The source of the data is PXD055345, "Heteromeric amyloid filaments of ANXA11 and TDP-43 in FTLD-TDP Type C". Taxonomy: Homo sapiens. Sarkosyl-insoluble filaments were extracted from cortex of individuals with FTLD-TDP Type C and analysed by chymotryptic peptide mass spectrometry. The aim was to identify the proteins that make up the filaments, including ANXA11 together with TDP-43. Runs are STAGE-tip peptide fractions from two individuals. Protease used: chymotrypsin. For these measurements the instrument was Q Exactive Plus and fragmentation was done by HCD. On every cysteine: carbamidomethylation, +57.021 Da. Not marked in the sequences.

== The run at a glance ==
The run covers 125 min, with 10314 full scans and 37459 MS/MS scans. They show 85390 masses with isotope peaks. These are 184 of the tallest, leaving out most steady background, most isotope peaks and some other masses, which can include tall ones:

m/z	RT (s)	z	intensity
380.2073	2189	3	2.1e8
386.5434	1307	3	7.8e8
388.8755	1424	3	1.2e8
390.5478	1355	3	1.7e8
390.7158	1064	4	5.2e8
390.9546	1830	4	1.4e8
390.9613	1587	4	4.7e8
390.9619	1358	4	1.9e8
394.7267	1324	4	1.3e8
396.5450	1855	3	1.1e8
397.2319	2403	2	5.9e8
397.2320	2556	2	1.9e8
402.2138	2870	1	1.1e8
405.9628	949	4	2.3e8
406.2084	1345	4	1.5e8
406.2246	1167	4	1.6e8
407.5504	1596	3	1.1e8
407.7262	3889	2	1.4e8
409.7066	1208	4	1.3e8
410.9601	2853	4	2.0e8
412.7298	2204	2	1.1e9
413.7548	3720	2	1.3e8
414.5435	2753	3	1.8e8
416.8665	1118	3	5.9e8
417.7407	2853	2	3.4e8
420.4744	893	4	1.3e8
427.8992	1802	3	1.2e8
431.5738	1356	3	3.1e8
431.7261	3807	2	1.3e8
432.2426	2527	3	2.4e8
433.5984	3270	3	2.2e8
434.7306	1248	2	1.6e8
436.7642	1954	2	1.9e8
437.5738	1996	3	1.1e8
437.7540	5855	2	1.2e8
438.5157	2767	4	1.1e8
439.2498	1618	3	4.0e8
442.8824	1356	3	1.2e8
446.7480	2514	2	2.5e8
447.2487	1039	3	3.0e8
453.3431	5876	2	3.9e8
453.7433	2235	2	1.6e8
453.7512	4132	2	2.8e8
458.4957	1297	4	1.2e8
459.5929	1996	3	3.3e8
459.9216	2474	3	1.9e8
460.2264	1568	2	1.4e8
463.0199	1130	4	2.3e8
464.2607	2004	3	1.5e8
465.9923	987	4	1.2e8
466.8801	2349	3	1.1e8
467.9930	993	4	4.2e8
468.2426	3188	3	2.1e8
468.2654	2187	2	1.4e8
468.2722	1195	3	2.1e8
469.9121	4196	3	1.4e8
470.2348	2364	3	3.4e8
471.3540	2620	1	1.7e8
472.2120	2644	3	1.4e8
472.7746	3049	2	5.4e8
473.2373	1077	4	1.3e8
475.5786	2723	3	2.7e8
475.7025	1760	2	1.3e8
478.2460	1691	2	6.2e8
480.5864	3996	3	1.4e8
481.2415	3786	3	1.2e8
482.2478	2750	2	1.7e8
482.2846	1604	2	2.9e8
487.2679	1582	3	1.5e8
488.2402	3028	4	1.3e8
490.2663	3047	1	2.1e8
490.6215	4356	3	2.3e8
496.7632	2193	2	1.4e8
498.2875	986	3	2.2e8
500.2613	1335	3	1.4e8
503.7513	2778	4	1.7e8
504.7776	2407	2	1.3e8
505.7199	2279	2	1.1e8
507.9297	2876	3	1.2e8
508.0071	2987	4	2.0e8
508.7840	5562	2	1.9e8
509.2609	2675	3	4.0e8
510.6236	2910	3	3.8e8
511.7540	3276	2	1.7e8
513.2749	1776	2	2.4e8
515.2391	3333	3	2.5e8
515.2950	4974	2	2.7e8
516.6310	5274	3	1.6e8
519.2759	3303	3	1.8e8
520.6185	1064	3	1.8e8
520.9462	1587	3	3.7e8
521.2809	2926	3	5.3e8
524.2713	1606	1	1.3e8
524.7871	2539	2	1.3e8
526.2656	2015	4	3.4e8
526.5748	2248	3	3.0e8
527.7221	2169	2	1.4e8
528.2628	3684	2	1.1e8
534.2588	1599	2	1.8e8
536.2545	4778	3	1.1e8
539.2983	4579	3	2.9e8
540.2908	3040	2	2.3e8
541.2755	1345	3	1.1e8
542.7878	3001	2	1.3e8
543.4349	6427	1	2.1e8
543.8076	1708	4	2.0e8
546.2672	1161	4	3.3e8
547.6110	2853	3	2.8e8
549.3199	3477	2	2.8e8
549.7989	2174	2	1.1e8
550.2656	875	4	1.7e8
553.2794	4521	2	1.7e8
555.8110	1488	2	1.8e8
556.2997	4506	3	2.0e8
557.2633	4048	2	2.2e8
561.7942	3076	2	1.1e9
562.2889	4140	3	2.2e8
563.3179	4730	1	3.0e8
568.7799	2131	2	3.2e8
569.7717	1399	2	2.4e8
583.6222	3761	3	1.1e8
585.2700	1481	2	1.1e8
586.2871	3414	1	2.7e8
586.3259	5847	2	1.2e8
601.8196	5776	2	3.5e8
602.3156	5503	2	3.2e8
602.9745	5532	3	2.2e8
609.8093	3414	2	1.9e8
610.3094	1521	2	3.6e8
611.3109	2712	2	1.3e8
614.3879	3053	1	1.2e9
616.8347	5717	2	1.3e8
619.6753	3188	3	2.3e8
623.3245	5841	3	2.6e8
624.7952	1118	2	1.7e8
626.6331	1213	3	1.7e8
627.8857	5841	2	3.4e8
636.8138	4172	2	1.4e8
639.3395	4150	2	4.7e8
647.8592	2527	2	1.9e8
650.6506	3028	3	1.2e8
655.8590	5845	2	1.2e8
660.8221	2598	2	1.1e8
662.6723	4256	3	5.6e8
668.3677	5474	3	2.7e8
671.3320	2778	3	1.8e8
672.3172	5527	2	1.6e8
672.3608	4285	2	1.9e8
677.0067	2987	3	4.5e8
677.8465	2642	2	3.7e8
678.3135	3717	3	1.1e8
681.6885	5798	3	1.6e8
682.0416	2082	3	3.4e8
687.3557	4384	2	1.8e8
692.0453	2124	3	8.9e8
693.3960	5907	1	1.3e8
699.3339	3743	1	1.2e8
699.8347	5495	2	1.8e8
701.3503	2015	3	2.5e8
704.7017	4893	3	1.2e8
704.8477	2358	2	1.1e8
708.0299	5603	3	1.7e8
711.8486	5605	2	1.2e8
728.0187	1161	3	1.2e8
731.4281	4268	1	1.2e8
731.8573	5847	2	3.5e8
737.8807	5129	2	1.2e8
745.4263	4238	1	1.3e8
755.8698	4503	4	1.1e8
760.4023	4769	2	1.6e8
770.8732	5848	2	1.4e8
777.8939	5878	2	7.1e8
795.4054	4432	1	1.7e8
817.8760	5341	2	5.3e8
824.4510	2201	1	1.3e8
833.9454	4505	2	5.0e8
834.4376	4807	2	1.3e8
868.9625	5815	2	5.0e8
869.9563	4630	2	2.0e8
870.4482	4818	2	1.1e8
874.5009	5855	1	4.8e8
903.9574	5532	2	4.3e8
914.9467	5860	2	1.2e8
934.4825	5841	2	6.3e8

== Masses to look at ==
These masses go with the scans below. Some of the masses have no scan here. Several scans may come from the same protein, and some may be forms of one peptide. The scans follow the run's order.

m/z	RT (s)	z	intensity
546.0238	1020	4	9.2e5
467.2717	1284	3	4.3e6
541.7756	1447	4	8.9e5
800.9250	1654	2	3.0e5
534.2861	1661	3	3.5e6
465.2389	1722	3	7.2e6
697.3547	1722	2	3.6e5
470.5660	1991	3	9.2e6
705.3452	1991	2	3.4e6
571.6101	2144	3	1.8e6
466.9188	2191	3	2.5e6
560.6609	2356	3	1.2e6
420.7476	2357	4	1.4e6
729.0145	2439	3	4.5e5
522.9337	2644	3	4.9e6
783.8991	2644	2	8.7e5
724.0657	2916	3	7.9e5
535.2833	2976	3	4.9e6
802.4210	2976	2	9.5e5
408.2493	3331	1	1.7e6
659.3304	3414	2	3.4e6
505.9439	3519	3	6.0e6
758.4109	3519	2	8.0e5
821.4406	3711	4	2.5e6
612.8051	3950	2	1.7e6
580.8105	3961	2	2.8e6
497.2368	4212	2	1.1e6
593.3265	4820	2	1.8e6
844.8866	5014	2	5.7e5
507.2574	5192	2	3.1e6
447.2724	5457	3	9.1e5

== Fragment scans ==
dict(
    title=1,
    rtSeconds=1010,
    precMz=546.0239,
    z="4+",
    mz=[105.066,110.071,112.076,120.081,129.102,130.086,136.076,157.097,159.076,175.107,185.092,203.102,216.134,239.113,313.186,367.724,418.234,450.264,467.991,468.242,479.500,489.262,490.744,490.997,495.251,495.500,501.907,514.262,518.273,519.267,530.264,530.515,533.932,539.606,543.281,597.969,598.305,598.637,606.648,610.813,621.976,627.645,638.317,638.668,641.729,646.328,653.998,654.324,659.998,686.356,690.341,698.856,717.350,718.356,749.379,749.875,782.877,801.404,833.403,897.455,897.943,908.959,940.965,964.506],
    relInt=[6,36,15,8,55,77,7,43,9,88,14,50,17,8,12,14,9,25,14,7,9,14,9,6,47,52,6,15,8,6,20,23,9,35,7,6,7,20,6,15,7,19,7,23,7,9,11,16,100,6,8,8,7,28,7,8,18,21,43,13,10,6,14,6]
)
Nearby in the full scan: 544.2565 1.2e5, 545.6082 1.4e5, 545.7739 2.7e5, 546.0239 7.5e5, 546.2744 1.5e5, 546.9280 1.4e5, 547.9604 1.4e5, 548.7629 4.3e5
Fragment annotation: 418.234: y6^2+ | 964.506: y7 | 518.273: y8^2+ | 610.813: y10^2+ | 646.328: y11^2+ | 718.356: y13^2+ | 782.877: y14^2+ | 833.403: y15^2+ | 897.455: y16^2+ | 598.637: y16^3+ | 940.965: y17^2+ | 627.645: y17^3+ | 659.998: y18^3+ | 495.251: y18^4+ | 203.102: b2 | 686.356: y13-64^2+ | 801.404: y15-64^2+ | 185.092: b2-18 | 175.107: a2 | 313.186: internal-PSK | 495.500: y18^4+ M+1
Peptide: TTPSKTEGSAGQAEAKRKM[Oxidation]W at M+1
Est. probability: 0.98
Competing matches: none in contention

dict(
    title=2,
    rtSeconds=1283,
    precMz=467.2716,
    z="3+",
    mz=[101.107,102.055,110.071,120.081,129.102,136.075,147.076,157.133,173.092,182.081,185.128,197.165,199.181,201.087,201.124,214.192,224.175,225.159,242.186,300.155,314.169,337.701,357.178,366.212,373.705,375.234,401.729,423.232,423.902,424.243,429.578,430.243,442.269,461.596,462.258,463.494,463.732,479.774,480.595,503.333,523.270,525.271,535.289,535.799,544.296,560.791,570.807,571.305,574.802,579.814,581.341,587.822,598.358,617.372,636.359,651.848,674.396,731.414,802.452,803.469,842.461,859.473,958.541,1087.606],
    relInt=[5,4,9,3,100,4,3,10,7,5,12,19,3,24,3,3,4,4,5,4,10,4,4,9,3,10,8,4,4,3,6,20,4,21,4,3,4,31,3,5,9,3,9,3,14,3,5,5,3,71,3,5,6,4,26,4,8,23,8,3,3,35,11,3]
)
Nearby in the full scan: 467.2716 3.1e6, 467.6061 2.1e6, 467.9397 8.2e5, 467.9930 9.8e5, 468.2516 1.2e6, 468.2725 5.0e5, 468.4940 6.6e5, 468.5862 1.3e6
Fragment annotation: 375.234: y3 | 503.333: y4 | 617.372: y5 | 674.396: y6 | 337.701: y6^2+ | 731.414: y7 | 366.212: y7^2+ | 802.452: y8 | 401.729: y8^2+ | 859.473: y9 | 430.243: y9^2+ | 958.541: y10 | 479.774: y10^2+ | 544.296: y11^2+ | 579.814: y12^2+ | 636.359: y13^2+ | 242.186: b2 | 442.269: b4 | 598.358: b6 | 535.289: y11-18^2+ | 570.807: y12-18^2+ | 571.305: y12-17^2+ | 224.175: b2-18 | 225.159: b2-17 | 101.107: a1 | 214.192: a2 | 461.596: precursor-17^3+ | 157.133: internal-IA-28 | 173.092: internal-AE-28 | 185.128: internal-IA | 201.087: internal-AE | 300.155: internal-AEV | 314.169: internal-IAE | 357.178: internal-AEVG | 102.055: imm E
Peptide: KIAEVGAGGNKSRL
Est. probability: 0.99
Competing matches: none in contention

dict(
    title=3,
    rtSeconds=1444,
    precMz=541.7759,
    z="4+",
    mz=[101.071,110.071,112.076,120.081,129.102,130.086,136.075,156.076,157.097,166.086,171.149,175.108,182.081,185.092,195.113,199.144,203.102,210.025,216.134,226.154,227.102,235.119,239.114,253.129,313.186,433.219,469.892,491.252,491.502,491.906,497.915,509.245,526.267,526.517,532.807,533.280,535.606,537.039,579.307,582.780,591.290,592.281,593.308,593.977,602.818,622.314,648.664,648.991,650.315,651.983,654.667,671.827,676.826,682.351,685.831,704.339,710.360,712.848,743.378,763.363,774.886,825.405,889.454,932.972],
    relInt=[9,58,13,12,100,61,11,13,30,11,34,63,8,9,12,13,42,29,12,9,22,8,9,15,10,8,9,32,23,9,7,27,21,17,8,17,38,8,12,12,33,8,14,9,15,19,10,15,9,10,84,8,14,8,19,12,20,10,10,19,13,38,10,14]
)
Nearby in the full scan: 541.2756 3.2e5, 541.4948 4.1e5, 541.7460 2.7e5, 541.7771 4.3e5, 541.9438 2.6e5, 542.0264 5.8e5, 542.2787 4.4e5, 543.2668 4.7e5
Fragment annotation: 602.818: y10^2+ | 710.360: y13^2+ | 774.886: y14^2+ | 825.405: y15^2+ | 889.454: y16^2+ | 593.308: y16^3+ | 932.972: y17^2+ | 622.314: y17^3+ | 654.667: y18^3+ | 491.252: y18^4+ | 203.102: b2 | 509.245: b11^2+ | 185.092: b2-18 | 175.108: a2 | 313.186: internal-PSK | 101.071: imm Q | 491.502: y18^4+ M+1
Peptide: TTPSKTEGSAGQAEAKRKMW
Est. probability: 0.90
Competing matches: none in contention

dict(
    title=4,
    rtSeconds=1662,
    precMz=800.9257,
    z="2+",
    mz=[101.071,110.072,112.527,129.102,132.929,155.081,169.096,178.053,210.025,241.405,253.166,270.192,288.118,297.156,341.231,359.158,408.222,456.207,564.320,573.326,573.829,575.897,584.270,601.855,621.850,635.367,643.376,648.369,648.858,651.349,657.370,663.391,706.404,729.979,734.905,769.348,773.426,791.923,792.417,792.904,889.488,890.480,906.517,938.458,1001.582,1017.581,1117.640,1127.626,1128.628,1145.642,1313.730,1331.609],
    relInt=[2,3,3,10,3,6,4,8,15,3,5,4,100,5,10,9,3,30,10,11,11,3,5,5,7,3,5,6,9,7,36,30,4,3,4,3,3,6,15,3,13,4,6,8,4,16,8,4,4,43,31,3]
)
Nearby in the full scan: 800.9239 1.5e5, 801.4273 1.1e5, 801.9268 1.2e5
Fragment annotation: 288.118: y3 | 359.158: y4 | 456.207: y5 | 584.270: y6 | 938.458: y9 | 270.192: b2 | 341.231: b3 | 663.391: b7 | 889.488: b9 | 1017.581: b10 | 1145.642: b11 | 573.326: b11^2+ | 621.850: b12^2+ | 1313.730: b13 | 657.370: b13^2+ | 253.166: b2-17 | 1127.626: b11-18 | 564.320: b11-18^2+ | 648.369: b13-18^2+ | 648.858: b13-17^2+ | 1117.640: a11 | 791.923: precursor-18^2+ | 792.417: precursor-17^2+ | 155.081: internal-PG | 169.096: internal-AP | 297.156: internal-QPA | 651.349: internal-PEKQPA | 101.071: imm Q | 573.829: b11^2+ M+1 | 1128.628: b11-18 M+1
Peptide: LRAPPGAPEKQPAPGD
Est. probability: 0.99
Competing matches: none in contention

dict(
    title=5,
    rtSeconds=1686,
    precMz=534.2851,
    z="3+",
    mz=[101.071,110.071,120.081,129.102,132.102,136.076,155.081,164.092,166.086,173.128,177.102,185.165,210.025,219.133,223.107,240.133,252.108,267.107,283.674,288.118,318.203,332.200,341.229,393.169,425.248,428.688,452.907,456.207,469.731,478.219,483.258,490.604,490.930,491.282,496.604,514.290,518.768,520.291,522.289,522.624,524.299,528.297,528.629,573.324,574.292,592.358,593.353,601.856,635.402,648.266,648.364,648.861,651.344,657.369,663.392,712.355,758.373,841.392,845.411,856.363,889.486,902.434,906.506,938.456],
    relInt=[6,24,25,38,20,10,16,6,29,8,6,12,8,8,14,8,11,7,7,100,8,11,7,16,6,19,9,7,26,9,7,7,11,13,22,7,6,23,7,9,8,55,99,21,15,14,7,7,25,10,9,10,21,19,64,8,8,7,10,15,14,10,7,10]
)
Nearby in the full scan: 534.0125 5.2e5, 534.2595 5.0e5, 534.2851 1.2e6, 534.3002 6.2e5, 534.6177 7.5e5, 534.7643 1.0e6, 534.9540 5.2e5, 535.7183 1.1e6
The same neutral mass as scan 4, at another charge and at about the same time. The peaks in common include that scan's b3, b7, b9, b11^2+, b13^2+, y3, y5 and y9.
Fragment annotation: 288.118: y3 | 456.207: y5 | 712.355: y7 | 938.456: y9 | 469.731: y9^2+ | 341.229: b3 | 592.358: b6 | 663.392: b7 | 332.200: b7^2+ | 889.486: b9 | 573.324: b11^2+ | 657.369: b13^2+ | 648.364: b13-18^2+ | 648.861: b13-17^2+ | 635.402: a7 | 425.248: internal-KQPA | 483.258: internal-PEKQ | 651.344: internal-PEKQPA | 101.071: imm Q
Peptide: LRAPPGAPEKQPAPGD
Est. probability: 0.90
Competing matches: none in contention

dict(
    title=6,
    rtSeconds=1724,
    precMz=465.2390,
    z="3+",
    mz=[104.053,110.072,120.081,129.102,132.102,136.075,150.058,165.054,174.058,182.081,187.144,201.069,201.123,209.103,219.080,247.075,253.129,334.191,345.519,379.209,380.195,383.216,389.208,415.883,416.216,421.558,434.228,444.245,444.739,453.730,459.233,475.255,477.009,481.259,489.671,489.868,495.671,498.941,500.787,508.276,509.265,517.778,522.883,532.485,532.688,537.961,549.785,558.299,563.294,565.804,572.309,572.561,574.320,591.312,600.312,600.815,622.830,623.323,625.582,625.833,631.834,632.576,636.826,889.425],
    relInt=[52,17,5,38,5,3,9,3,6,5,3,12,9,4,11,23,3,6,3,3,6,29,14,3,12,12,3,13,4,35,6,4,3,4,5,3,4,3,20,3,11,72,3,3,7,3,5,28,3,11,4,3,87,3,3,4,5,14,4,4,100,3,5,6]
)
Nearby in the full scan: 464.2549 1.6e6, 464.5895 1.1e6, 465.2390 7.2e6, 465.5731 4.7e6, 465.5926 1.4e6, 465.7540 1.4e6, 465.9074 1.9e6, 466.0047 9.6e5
Fragment annotation: 379.209: y3 | 389.208: y6^2+ | 453.730: y7^2+ | 517.778: y8^2+ | 345.519: y8^3+ | 574.320: y9^2+ | 383.216: y9^3+ | 631.834: y10^2+ | 421.558: y10^3+ | 247.075: b2 | 889.425: y7-17 | 509.265: y8-17^2+ | 565.804: y9-17^2+ | 622.830: y10-18^2+ | 623.323: y10-17^2+ | 219.080: a2 | 459.233: precursor-18^3+ | 104.053: imm M | 120.081: imm F
Peptide: MDLKENQRGRF
Est. probability: 0.98
Competing matches: none in contention

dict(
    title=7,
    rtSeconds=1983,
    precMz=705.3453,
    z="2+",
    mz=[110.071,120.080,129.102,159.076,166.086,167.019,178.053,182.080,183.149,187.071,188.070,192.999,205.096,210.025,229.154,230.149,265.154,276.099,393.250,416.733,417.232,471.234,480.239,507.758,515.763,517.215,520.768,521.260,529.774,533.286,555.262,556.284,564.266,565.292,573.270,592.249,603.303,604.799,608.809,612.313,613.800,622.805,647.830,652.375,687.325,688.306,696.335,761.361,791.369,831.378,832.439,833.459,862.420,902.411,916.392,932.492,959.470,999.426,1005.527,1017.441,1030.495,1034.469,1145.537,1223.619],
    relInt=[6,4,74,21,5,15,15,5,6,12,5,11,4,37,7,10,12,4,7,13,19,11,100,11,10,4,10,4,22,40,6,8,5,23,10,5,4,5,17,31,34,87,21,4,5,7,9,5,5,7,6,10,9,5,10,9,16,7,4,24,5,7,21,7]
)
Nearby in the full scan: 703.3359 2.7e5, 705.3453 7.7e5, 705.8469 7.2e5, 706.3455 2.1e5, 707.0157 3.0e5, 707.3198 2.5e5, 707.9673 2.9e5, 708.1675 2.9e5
Fragment annotation: 166.086: y1 | 265.154: y2 | 393.250: y3 | 1223.619: y11 | 612.313: y11^2+ | 647.830: y12^2+ | 187.071: b2 | 916.392: b9 | 1017.441: b10 | 1145.537: b11 | 573.270: b11^2+ | 622.805: b12^2+ | 603.303: y11-18^2+ | 999.426: b10-18 | 564.266: b11-18^2+ | 613.800: b12-18^2+ | 159.076: a2 | 696.335: precursor-18^2+ | 120.080: imm F
Peptide: DAPTCRGGTTKVF
Est. probability: 0.99
Competing matches: none in contention

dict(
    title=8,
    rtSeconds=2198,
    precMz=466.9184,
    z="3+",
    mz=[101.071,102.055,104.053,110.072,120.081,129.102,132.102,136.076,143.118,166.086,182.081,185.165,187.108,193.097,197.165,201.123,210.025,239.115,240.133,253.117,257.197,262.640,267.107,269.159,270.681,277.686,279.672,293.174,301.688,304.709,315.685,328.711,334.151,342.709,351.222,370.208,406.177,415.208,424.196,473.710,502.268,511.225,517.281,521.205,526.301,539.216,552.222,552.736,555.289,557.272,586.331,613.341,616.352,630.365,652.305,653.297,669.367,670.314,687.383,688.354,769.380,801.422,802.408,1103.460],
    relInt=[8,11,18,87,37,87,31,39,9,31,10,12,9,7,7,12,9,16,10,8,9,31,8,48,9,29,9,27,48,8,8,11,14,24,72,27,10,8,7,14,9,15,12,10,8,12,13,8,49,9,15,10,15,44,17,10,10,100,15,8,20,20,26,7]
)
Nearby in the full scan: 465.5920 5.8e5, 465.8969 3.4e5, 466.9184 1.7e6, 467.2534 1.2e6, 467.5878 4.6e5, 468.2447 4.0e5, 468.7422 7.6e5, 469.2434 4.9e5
Fragment annotation: 132.102: y1 | 269.159: y2 | 370.208: y3 | 555.289: y5 | 670.314: y6 | 769.380: y7 | 257.197: b2 | 129.102: b2^2+ | 517.281: b4 | 630.365: b5 | 315.685: b5^2+ | 652.305: y6-18 | 613.341: b5-17 | 239.115: internal-TH | 424.196: internal-GQTH | 502.268: internal-KEML | 101.071: imm Q | 102.055: imm E | 104.053: imm M | 110.072: imm H
Peptide: KKEMLVDGQTHL
Est. probability: 0.99
Competing matches: none in contention

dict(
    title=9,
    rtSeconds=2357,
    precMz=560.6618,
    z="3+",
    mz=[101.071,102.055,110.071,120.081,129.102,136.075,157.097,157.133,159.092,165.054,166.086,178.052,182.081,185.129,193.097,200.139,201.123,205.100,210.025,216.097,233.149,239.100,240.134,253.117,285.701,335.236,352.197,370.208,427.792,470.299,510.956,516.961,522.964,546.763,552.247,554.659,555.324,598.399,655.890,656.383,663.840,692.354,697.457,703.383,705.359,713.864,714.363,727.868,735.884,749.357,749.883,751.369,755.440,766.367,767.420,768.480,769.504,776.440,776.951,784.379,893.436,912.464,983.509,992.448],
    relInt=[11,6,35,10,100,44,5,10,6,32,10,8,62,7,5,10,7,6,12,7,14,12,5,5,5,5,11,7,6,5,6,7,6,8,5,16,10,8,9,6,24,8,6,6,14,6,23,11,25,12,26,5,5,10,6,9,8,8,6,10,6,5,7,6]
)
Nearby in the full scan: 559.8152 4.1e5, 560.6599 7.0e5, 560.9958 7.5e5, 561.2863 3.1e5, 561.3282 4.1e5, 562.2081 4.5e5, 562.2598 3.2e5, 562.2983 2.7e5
Fragment annotation: 233.149: y2 | 370.208: y3 | 784.379: y7 | 912.464: y8 | 983.509: y9 | 776.440: y14^2+ | 129.102: b2^2+ | 598.399: b5 | 697.457: b6 | 655.890: b12^2+ | 352.197: y3-18 | 766.367: y7-18 | 703.383: y13-18^2+ | 767.420: y14-18^2+ | 554.659: precursor-18^3+ | 470.299: internal-KEVI | 102.055: imm E | 110.071: imm H
Peptide: KKEVIVAKDEVAHTL
Est. probability: 0.99
Competing matches: none in contention

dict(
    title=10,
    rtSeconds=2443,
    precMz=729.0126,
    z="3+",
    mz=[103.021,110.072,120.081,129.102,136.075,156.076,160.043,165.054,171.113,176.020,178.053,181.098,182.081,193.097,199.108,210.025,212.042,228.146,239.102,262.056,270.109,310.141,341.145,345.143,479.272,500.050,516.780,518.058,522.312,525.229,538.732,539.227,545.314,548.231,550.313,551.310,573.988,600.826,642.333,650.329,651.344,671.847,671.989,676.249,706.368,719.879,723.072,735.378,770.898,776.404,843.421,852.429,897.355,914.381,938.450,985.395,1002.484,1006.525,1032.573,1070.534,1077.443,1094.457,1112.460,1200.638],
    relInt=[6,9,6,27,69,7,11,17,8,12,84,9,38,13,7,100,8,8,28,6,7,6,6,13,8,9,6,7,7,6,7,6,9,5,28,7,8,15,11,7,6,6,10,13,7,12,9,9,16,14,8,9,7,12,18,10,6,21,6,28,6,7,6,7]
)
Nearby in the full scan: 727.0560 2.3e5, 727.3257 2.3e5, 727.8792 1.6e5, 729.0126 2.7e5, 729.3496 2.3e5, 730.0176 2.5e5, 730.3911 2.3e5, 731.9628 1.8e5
Fragment annotation: 182.081: y1 | 239.102: y2 | 310.141: y3 | 985.395: y10 | 228.146: b2 | 479.272: b5 | 550.313: b6 | 776.404: b8 | 1032.573: b10 | 516.780: b10^2+ | 1200.638: b12 | 600.826: b12^2+ | 735.378: b15^2+ | 770.898: b16^2+ | 852.429: b17^2+ | 938.450: b19^2+ | 1002.484: b21^2+ | 843.421: b17-18^2+ | 522.312: a6 | 270.109: internal-PGD | 341.145: internal-APGD | 651.344: internal-PEKQPA | 136.075: imm Y
Peptide: RAPPGAPEKQPAPGDAYGDAGY
Est. probability: 0.99
Competing matches: none in contention

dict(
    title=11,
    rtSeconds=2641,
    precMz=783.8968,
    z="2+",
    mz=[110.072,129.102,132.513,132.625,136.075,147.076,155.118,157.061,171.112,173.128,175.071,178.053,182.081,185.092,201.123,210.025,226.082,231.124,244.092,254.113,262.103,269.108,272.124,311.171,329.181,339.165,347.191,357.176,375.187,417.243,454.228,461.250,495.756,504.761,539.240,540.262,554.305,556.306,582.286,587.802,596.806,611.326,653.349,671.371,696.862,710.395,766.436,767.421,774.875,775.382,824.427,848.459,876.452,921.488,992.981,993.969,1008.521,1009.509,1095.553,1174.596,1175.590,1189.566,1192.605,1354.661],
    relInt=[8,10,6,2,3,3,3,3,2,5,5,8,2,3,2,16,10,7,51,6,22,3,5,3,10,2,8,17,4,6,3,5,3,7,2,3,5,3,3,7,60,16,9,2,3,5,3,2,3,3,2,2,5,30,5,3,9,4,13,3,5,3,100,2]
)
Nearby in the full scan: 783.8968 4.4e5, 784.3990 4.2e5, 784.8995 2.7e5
Fragment annotation: 417.243: y3 | 554.305: y4 | 611.326: y5 | 710.395: y6 | 921.488: y8 | 461.250: y8^2+ | 1008.521: y9 | 504.761: y9^2+ | 1095.553: y10 | 1192.605: y11 | 596.806: y11^2+ | 653.349: y12^2+ | 696.862: y13^2+ | 175.071: b2 | 262.103: b3 | 375.187: b4 | 495.756: y9-18^2+ | 1174.596: y11-18 | 1175.590: y11-17 | 587.802: y11-18^2+ | 157.061: b2-18 | 244.092: b3-18 | 357.176: b4-18 | 454.228: b5-18 | 147.076: a2 | 347.191: a4 | 775.382: precursor-17^2+ | 173.128: internal-SL-28 | 185.092: internal-PS | 201.123: internal-SL | 254.113: internal-PSS-18 | 272.124: internal-PSS | 311.171: internal-PNV | 582.286: internal-PSSPNV | 110.072: imm H
Peptide: SSSLPSSPNVGHREL
Est. probability: 0.99
Competing matches: none in contention

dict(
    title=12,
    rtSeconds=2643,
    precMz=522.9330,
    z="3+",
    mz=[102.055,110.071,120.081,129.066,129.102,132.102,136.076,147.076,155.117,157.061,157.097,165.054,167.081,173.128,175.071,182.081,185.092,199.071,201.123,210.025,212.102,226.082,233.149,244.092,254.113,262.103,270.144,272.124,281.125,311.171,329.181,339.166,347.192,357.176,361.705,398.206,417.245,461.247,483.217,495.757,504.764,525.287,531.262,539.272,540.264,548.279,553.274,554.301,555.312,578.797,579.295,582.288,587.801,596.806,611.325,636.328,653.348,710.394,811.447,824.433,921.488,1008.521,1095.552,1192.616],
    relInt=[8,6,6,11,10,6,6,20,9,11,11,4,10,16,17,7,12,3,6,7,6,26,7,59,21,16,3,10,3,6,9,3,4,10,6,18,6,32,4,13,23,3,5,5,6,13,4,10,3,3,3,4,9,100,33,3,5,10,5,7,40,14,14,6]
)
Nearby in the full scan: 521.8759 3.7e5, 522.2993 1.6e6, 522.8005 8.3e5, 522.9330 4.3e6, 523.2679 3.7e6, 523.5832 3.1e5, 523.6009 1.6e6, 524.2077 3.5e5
Same neutral mass as scan 11, in a different charge state and at about the same time. Shared peaks include scan 11's y6, y8, y8^2+, y9, y9^2+, y10, y11^2+ and y12^2+.
Fragment annotation: 132.102: y1 | 417.245: y3 | 554.301: y4 | 611.325: y5 | 710.394: y6 | 824.433: y7 | 921.488: y8 | 461.247: y8^2+ | 1008.521: y9 | 504.764: y9^2+ | 1095.552: y10 | 548.279: y10^2+ | 596.806: y11^2+ | 653.348: y12^2+ | 175.071: b2 | 262.103: b3 | 495.757: y9-18^2+ | 539.272: y10-18^2+ | 587.801: y11-18^2+ | 157.061: b2-18 | 244.092: b3-18 | 357.176: b4-18 | 147.076: a2 | 129.102: internal-VG-28 | 157.097: internal-VG | 167.081: internal-PS-18 | 173.128: internal-SL-28 | 185.092: internal-PS | 201.123: internal-SL | 212.102: internal-PN | 254.113: internal-PSS-18 | 272.124: internal-PSS | 311.171: internal-PNV | 398.206: internal-SPNV | 483.217: internal-PSSPN | 582.288: internal-PSSPNV | 102.055: imm E | 110.071: imm H
Peptide: SSSLPSSPNVGHREL
Est. probability: 0.99
Competing matches: none in contention

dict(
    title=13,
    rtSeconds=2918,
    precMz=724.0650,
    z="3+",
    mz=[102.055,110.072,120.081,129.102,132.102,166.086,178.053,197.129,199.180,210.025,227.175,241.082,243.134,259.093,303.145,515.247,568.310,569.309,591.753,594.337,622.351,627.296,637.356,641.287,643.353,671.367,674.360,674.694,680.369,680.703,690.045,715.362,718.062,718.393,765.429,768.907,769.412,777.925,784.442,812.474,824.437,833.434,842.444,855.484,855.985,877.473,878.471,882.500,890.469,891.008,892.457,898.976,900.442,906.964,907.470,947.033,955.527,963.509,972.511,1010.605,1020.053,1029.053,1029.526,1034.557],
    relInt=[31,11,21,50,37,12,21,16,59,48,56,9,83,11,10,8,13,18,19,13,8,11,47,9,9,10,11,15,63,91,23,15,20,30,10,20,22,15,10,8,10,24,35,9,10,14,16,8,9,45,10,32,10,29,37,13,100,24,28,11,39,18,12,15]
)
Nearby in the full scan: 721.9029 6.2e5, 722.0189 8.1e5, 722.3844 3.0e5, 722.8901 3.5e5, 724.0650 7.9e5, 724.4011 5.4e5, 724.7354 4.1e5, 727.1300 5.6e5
Fragment annotation: 132.102: y1 | 898.976: y17^2+ | 972.511: y18^2+ | 1029.053: y19^2+ | 227.175: b2 | 1010.605: b9 | 855.484: b16^2+ | 891.008: b17^2+ | 955.527: b18^2+ | 1020.053: b19^2+ | 243.134: y2-18 | 890.469: y17-17^2+ | 963.509: y18-18^2+ | 882.500: b17-17^2+ | 199.180: a2 | 718.062: precursor-18^3+ | 718.393: precursor-17^3+ | 241.082: internal-EE-18 | 259.093: internal-EE | 102.055: imm E | 120.081: imm F | 855.985: b16^2+ M+1
Peptide: ILFPRKPSAPKKGDSSAEEL
Est. probability: 0.90
Competing matches: none in contention

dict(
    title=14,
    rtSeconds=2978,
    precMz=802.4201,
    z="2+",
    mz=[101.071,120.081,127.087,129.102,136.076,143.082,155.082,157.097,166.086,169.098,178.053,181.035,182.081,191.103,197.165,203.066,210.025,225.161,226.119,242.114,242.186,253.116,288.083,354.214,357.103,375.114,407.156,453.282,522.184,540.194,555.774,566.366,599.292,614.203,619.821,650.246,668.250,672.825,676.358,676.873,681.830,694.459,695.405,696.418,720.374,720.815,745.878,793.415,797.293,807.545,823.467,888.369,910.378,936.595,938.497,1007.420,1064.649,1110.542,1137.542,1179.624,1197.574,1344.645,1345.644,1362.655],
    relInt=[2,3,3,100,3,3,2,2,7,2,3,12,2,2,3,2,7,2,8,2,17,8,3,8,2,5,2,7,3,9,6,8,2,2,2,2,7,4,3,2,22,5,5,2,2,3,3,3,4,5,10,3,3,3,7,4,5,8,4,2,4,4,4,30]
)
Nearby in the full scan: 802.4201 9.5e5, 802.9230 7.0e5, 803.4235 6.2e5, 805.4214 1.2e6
Fragment annotation: 166.086: y1 | 253.116: y2 | 540.194: y5 | 668.250: y6 | 797.293: y7 | 910.378: y8 | 1137.542: y10 | 1362.655: y12 | 681.830: y12^2+ | 745.878: y13^2+ | 242.186: b2 | 694.459: b6 | 807.545: b7 | 936.595: b8 | 1064.649: b9 | 676.358: b12^2+ | 407.156: y4-18 | 522.184: y5-18 | 650.246: y6-18 | 1344.645: y12-18 | 672.825: y12-18^2+ | 225.161: b2-17 | 793.415: precursor-18^2+ | 288.083: internal-N[Deamidated]GD | 354.214: internal-KPQ | 375.114: internal-N[Deamidated]GDS | 453.282: internal-PQKV | 566.366: internal-PQKVI | 695.405: internal-PQKVIE | 101.071: imm Q | 120.081: imm F | 1345.644: y12-18 M+1
Peptide: LKPQKVIEQN[Deamidated]GDSF
Est. probability: 0.98
Competing matches: none in contention

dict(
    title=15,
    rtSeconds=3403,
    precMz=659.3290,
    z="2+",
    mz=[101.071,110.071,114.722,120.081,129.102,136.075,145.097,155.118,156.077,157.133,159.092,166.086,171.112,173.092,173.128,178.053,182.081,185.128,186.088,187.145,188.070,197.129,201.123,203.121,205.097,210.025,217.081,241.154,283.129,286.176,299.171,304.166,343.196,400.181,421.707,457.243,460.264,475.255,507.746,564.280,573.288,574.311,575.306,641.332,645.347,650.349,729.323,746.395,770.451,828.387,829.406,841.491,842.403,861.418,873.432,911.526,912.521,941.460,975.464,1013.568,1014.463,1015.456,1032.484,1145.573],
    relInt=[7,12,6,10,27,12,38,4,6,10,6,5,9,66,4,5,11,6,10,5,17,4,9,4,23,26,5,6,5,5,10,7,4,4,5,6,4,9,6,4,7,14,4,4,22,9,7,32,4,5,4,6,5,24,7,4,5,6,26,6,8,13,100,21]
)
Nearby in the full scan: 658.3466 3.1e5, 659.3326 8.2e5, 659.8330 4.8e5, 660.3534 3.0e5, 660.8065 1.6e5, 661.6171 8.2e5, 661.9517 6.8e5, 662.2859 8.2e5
Fragment annotation: 205.097: y1 | 304.166: y2 | 460.264: y3 | 574.311: y4 | 645.347: y5 | 746.395: y6 | 861.418: y7 | 975.464: y8 | 1032.484: y9 | 1145.573: y10 | 573.288: y10^2+ | 173.092: b2 | 286.176: b3 | 343.196: b4 | 457.243: b5 | 1015.456: y9-17 | 564.280: y10-18^2+ | 145.097: a2 | 157.133: internal-AI-28 | 171.112: internal-IG | 185.128: internal-AI | 186.088: internal-AN | 217.081: internal-DT | 400.181: internal-IGND | 159.092: imm W
Peptide: TAIGNDTANRVW
Est. probability: 0.99
Competing matches: none in contention

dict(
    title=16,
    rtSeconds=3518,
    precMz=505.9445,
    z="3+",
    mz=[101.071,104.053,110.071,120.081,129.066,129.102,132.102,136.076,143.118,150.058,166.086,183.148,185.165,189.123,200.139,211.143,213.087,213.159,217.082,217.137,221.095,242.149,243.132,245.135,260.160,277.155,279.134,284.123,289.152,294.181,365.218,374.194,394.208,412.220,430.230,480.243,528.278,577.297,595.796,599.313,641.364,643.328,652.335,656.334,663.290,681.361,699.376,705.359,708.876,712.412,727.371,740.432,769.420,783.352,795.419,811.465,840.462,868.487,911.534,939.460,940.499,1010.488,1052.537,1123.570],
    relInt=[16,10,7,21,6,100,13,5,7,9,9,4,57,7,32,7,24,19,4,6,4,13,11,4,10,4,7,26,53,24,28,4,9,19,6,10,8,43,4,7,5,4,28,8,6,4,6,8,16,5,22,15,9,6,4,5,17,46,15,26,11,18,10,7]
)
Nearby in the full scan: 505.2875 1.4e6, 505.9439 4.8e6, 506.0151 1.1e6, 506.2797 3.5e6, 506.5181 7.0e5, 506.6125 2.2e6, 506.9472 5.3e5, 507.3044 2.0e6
Fragment annotation: 166.086: y1 | 294.181: y2 | 365.218: y3 | 480.243: y4 | 577.297: y5 | 289.152: y5^2+ | 705.359: y7 | 595.796: y11^2+ | 652.335: y12^2+ | 708.876: y13^2+ | 213.159: b2 | 740.432: b6 | 811.465: b7 | 868.487: b8 | 277.155: y2-17 | 643.328: y12-18^2+ | 185.165: a2 | 101.071: internal-AG-28 | 129.066: internal-AG | 200.139: internal-AK | 213.087: internal-PD | 284.123: internal-APD | 412.220: internal-PDAK | 528.278: internal-IREE | 120.081: imm F
Peptide: VLIREEAGAPDAKF
Est. probability: 0.99
Competing matches: none in contention

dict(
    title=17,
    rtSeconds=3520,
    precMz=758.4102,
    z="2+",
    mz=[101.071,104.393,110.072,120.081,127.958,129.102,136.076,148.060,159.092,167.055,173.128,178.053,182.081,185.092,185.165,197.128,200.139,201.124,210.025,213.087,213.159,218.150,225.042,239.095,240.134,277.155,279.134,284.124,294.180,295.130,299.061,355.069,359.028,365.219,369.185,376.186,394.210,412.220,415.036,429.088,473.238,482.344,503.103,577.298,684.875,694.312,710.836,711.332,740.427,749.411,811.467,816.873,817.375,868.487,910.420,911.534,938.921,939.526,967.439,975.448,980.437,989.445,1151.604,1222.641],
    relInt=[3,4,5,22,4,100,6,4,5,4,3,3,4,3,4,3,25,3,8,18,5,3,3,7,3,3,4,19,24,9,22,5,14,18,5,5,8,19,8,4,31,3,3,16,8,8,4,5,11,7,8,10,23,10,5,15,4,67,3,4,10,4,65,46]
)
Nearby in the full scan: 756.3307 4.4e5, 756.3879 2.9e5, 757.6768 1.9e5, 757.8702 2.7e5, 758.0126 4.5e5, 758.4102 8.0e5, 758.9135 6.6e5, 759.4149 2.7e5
Same neutral mass as scan 16, in a different charge state and at about the same time. The peaks in common include scan 16's b2, b6, b7, b8, y2, y3 and y5.
Fragment annotation: 294.180: y2 | 365.219: y3 | 577.298: y5 | 213.159: b2 | 482.344: b4 | 740.427: b6 | 811.467: b7 | 868.487: b8 | 939.526: b9 | 1151.604: b11 | 1222.641: b12 | 277.155: y2-17 | 185.165: a2 | 911.534: a9 | 749.411: precursor-18^2+ | 284.124: internal-APD | 412.220: internal-PDAK | 120.081: imm F
Peptide: VLIREEAGAPDAKF
Est. probability: 0.99
Competing matches: none in contention

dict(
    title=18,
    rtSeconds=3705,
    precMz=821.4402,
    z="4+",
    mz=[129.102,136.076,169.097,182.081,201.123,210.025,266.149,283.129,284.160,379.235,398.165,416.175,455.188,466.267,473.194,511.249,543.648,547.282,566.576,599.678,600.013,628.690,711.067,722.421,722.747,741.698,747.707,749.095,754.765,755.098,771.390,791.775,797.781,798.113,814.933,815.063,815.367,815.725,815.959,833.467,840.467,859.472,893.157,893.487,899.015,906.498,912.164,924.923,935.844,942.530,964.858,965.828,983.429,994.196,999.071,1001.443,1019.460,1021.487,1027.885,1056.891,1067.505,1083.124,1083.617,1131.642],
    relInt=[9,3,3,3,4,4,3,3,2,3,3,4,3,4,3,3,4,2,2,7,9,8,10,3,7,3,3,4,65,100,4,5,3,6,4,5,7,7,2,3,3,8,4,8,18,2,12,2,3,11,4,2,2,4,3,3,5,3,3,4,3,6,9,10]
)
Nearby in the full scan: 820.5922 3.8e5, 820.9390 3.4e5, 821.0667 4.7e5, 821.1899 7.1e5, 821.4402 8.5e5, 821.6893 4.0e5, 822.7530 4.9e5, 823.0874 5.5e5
Fragment annotation: 543.648: y16^3+ | 899.015: y18^2+ | 599.678: y18^3+ | 942.530: y19^2+ | 628.690: y19^3+ | 999.071: y20^2+ | 1083.124: y22^2+ | 722.421: y22^3+ | 1131.642: y23^2+ | 754.765: y23^3+ | 797.781: y24^3+ | 840.467: y26^3+ | 859.472: y27^3+ | 893.157: y28^3+ | 912.164: y29^3+ | 935.844: y30^3+ | 964.858: y31^3+ | 201.123: b2 | 1019.460: b12 | 284.160: b3-18 | 1001.443: b12-18 | 169.097: internal-PA | 266.149: internal-PPA | 379.235: internal-PPAL | 466.267: internal-PPALS | 600.013: y18^3+ M+1 | 755.098: y23^3+ M+1 | 798.113: y24^3+ M+1 | 893.487: y28^3+ M+1 | 1083.617: y22^2+ M+1
Peptide: ISTSSAGTGGAEPPALSPAPASPARPVSPAPGRRL at M+2
Est. probability: 0.90
Competing matches: none in contention

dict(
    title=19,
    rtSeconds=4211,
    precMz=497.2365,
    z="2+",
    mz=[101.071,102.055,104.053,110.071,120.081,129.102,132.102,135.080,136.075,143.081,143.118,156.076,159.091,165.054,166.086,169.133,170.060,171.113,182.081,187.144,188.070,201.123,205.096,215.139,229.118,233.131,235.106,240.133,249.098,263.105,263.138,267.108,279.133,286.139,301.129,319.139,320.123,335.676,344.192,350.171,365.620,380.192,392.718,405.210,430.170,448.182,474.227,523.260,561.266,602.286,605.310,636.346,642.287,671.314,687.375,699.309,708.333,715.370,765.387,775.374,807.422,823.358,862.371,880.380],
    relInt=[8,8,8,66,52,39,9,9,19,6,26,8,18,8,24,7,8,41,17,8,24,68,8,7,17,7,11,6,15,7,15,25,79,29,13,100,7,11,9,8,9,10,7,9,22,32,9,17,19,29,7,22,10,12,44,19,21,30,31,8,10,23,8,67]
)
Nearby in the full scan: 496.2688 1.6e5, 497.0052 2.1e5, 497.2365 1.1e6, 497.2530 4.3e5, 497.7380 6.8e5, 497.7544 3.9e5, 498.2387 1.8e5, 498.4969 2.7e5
Fragment annotation: 182.081: y1 | 319.139: y2 | 448.182: y3 | 561.266: y4 | 708.333: y5 | 823.358: y6 | 880.380: y7 | 171.113: b2 | 286.139: b3 | 301.129: y2-18 | 430.170: y3-18 | 862.371: y7-18 | 143.118: a2 | 249.098: internal-EH-18 | 267.108: internal-EH | 320.123: internal-GDF | 380.192: internal-IEH | 102.055: imm E | 110.071: imm H | 120.081: imm F | 136.075: imm Y
Peptide: LGDFIEHY
Est. probability: 0.99
Competing matches: none in contention

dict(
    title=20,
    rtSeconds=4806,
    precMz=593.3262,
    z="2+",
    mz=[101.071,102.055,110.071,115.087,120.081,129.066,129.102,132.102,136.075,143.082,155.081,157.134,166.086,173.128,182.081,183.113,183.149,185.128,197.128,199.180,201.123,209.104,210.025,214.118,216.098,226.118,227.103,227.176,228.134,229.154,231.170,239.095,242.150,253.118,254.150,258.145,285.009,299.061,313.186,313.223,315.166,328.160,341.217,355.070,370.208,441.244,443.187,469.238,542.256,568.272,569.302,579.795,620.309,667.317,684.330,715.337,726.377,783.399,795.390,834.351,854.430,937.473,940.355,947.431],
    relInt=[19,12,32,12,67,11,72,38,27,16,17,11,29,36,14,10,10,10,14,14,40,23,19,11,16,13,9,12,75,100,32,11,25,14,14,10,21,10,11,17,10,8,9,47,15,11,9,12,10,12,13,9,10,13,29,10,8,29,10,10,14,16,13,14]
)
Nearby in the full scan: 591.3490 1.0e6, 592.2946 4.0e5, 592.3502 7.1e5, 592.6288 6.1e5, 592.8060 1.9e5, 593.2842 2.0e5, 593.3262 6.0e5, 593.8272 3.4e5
Fragment annotation: 132.102: y1 | 231.170: y2 | 143.082: b2 | 242.150: b3 | 370.208: b4 | 441.244: b5 | 569.302: b6 | 684.330: b7 | 783.399: b8 | 854.430: b9 | 937.473: b10-18 | 115.087: a2 | 328.160: internal-QAQ | 443.187: internal-QAQD | 101.071: imm Q
Peptide: AAVQAQDVATVL
Est. probability: 0.99
Competing matches: none in contention

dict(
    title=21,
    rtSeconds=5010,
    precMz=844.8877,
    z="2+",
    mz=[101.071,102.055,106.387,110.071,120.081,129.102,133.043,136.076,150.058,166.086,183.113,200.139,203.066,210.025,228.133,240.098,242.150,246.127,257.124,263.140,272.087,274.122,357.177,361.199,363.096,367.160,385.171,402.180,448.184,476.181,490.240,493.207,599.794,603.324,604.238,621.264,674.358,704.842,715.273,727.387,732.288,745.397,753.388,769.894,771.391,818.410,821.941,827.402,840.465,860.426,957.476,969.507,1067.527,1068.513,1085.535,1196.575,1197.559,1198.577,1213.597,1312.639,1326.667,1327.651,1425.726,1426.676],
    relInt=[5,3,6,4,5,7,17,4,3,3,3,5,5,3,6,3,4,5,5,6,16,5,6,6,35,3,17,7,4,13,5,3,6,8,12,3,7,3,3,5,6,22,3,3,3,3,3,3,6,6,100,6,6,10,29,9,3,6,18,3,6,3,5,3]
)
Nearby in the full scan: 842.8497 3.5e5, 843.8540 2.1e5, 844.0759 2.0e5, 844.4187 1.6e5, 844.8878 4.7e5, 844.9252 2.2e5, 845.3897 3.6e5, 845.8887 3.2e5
Fragment annotation: 361.199: y2 | 490.240: y3 | 603.324: y4 | 674.358: y5 | 745.397: y6 | 860.426: y7 | 957.476: y8 | 1085.535: y9 | 1213.597: y10 | 1326.667: y11 | 203.066: b2 | 363.096: b3 | 476.181: b4 | 604.238: b5 | 727.387: y6-18 | 1067.527: y9-18 | 1068.513: y9-17 | 1196.575: y10-17 | 715.273: b6-17 | 448.184: a4 | 242.150: internal-LQ | 246.127: internal-CL-28 | 257.124: internal-QQ | 274.122: internal-CL | 402.180: internal-CLQ | 101.071: imm Q | 102.055: imm E | 133.043: imm C(cam)
Peptide: SDCLQQPDAALERW
Est. probability: 0.99
Competing matches: none in contention

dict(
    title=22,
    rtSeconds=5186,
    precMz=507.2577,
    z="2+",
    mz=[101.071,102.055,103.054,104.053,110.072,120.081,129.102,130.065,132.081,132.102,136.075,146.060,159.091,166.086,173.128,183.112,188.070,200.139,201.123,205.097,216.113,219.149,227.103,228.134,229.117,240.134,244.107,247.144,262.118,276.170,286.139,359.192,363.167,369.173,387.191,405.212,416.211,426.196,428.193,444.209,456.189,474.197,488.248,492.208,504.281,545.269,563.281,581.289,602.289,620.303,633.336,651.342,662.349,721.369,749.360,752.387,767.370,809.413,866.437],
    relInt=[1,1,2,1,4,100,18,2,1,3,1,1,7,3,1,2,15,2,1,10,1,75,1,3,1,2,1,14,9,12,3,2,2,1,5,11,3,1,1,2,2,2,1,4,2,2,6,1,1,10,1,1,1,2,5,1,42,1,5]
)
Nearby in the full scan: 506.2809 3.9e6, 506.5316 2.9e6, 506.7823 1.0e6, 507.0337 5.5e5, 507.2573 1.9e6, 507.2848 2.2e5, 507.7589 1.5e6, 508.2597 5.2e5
Fragment annotation: 205.097: y1 | 262.118: y2 | 363.167: y3 | 492.208: y4 | 620.303: y5 | 767.370: y6 | 866.437: y7 | 247.144: b2 | 651.342: b5 | 809.413: b7 | 405.212: b7^2+ | 244.107: y2-18 | 474.197: y4-18 | 602.289: y5-18 | 749.360: y6-18 | 633.336: b5-18 | 219.149: a2 | 276.170: internal-FK | 359.192: internal-KET | 416.211: internal-KETG | 504.281: internal-VFKE | 102.055: imm E | 120.081: imm F | 159.091: imm W
Peptide: FVFKETGW
Est. probability: 0.99
Competing matches: none in contention

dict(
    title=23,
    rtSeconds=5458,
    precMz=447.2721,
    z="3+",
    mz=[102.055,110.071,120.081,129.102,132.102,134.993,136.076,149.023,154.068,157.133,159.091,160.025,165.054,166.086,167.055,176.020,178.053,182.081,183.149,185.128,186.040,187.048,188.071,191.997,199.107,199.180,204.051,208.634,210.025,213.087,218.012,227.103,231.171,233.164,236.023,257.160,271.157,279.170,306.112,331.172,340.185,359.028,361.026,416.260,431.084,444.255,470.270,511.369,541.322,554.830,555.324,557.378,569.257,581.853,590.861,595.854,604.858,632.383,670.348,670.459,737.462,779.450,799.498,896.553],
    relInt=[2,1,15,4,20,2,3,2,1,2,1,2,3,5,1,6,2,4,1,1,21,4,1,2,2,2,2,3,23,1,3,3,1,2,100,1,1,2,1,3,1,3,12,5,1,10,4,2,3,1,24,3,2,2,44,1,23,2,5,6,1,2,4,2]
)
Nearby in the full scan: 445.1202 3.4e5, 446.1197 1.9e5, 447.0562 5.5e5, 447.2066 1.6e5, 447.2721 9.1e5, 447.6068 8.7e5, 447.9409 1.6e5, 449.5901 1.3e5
Fragment annotation: 132.102: y1 | 231.171: y2 | 557.378: y5 | 670.459: y6 | 799.498: y7 | 896.553: y8 | 331.172: b3 | 444.255: b4 | 271.157: b5^2+ | 670.348: b6 | 470.270: b8^2+ | 555.324: b10^2+ | 604.858: b11^2+ | 595.854: b11-18^2+ | 416.260: a4 | 340.185: internal-IPE | 102.055: imm E
Peptide: SRSIPELRLGVL
Est. probability: 0.99
Competing matches: none in contention

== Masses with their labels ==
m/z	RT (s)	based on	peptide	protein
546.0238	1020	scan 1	TTPSKTEGSAGQAEAKRKM[Oxidation]W at M+1	AGAP2
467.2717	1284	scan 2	KIAEVGAGGNKSRL	PURA
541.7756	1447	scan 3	TTPSKTEGSAGQAEAKRKMW	AGAP2
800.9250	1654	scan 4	LRAPPGAPEKQPAPGD	SYP
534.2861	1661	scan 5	LRAPPGAPEKQPAPGD	SYP
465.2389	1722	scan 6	MDLKENQRGRF	PURA
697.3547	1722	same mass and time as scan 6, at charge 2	MDLKENQRGRF	PURA
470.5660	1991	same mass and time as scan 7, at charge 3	DAPTCRGGTTKVF	SYP
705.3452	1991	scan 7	DAPTCRGGTTKVF	SYP
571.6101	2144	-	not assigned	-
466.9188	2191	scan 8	KKEMLVDGQTHL	AGAP2
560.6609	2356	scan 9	KKEVIVAKDEVAHTL	AKT1
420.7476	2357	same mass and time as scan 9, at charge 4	KKEVIVAKDEVAHTL	AKT1
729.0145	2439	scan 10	RAPPGAPEKQPAPGDAYGDAGY	SYP
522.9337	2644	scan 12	SSSLPSSPNVGHREL	AGAP2
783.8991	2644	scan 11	SSSLPSSPNVGHREL	AGAP2
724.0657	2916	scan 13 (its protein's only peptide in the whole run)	ILFPRKPSAPKKGDSSAEEL	RPL13 (rests on one peptide)
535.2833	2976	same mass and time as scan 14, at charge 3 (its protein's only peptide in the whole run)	LKPQKVIEQN[Deamidated]GDSF	RBP7 (rests on one peptide)
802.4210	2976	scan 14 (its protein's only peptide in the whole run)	LKPQKVIEQN[Deamidated]GDSF	RBP7 (rests on one peptide)
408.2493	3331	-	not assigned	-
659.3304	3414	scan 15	TAIGNDTANRVW	AGAP2
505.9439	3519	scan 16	VLIREEAGAPDAKF	AGAP2
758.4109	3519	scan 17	VLIREEAGAPDAKF	AGAP2
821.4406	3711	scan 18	ISTSSAGTGGAEPPALSPAPASPARPVSPAPGRRL at M+2	AGAP2
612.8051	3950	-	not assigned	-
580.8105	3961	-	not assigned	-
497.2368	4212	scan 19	LGDFIEHY	PURA (or a close relative)
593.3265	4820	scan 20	AAVQAQDVATVL	AGAP2
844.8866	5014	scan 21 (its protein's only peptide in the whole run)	SDCLQQPDAALERW	DOC2A (rests on one peptide)
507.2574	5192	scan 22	FVFKETGW	SYP (or a close relative)
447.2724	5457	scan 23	SRSIPELRLGVL	AGAP2

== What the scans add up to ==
- Scans 1, 3, 8, 11, 12, 15, 16, 17, 18, 20 and 23: 8 peptides of Arf-GAP with GTPase, ANK repeat and PH domain-containing protein 2 (AGAP2, Q99490). These scans cover residues 78-112, 401-412, 443-468, 609-623, 839-858, 1000-1011 and 1060-1071 of its 1192 residues.
- Scans 2, 6 and 19: 3 peptides of Transcriptional activator protein Pur-alpha (PURA, Q00577). These scans cover residues 87-100, 114-121 and 157-167 of its 322 residues. 1 of the peptides could also come from a close relative.
- Scans 4, 5, 7, 10 and 22: 4 peptides of Synaptophysin (SYP, P08247). These scans cover residues 83-95, 221-228 and 233-255 of its 313 residues. 1 of the peptides could also come from a close relative.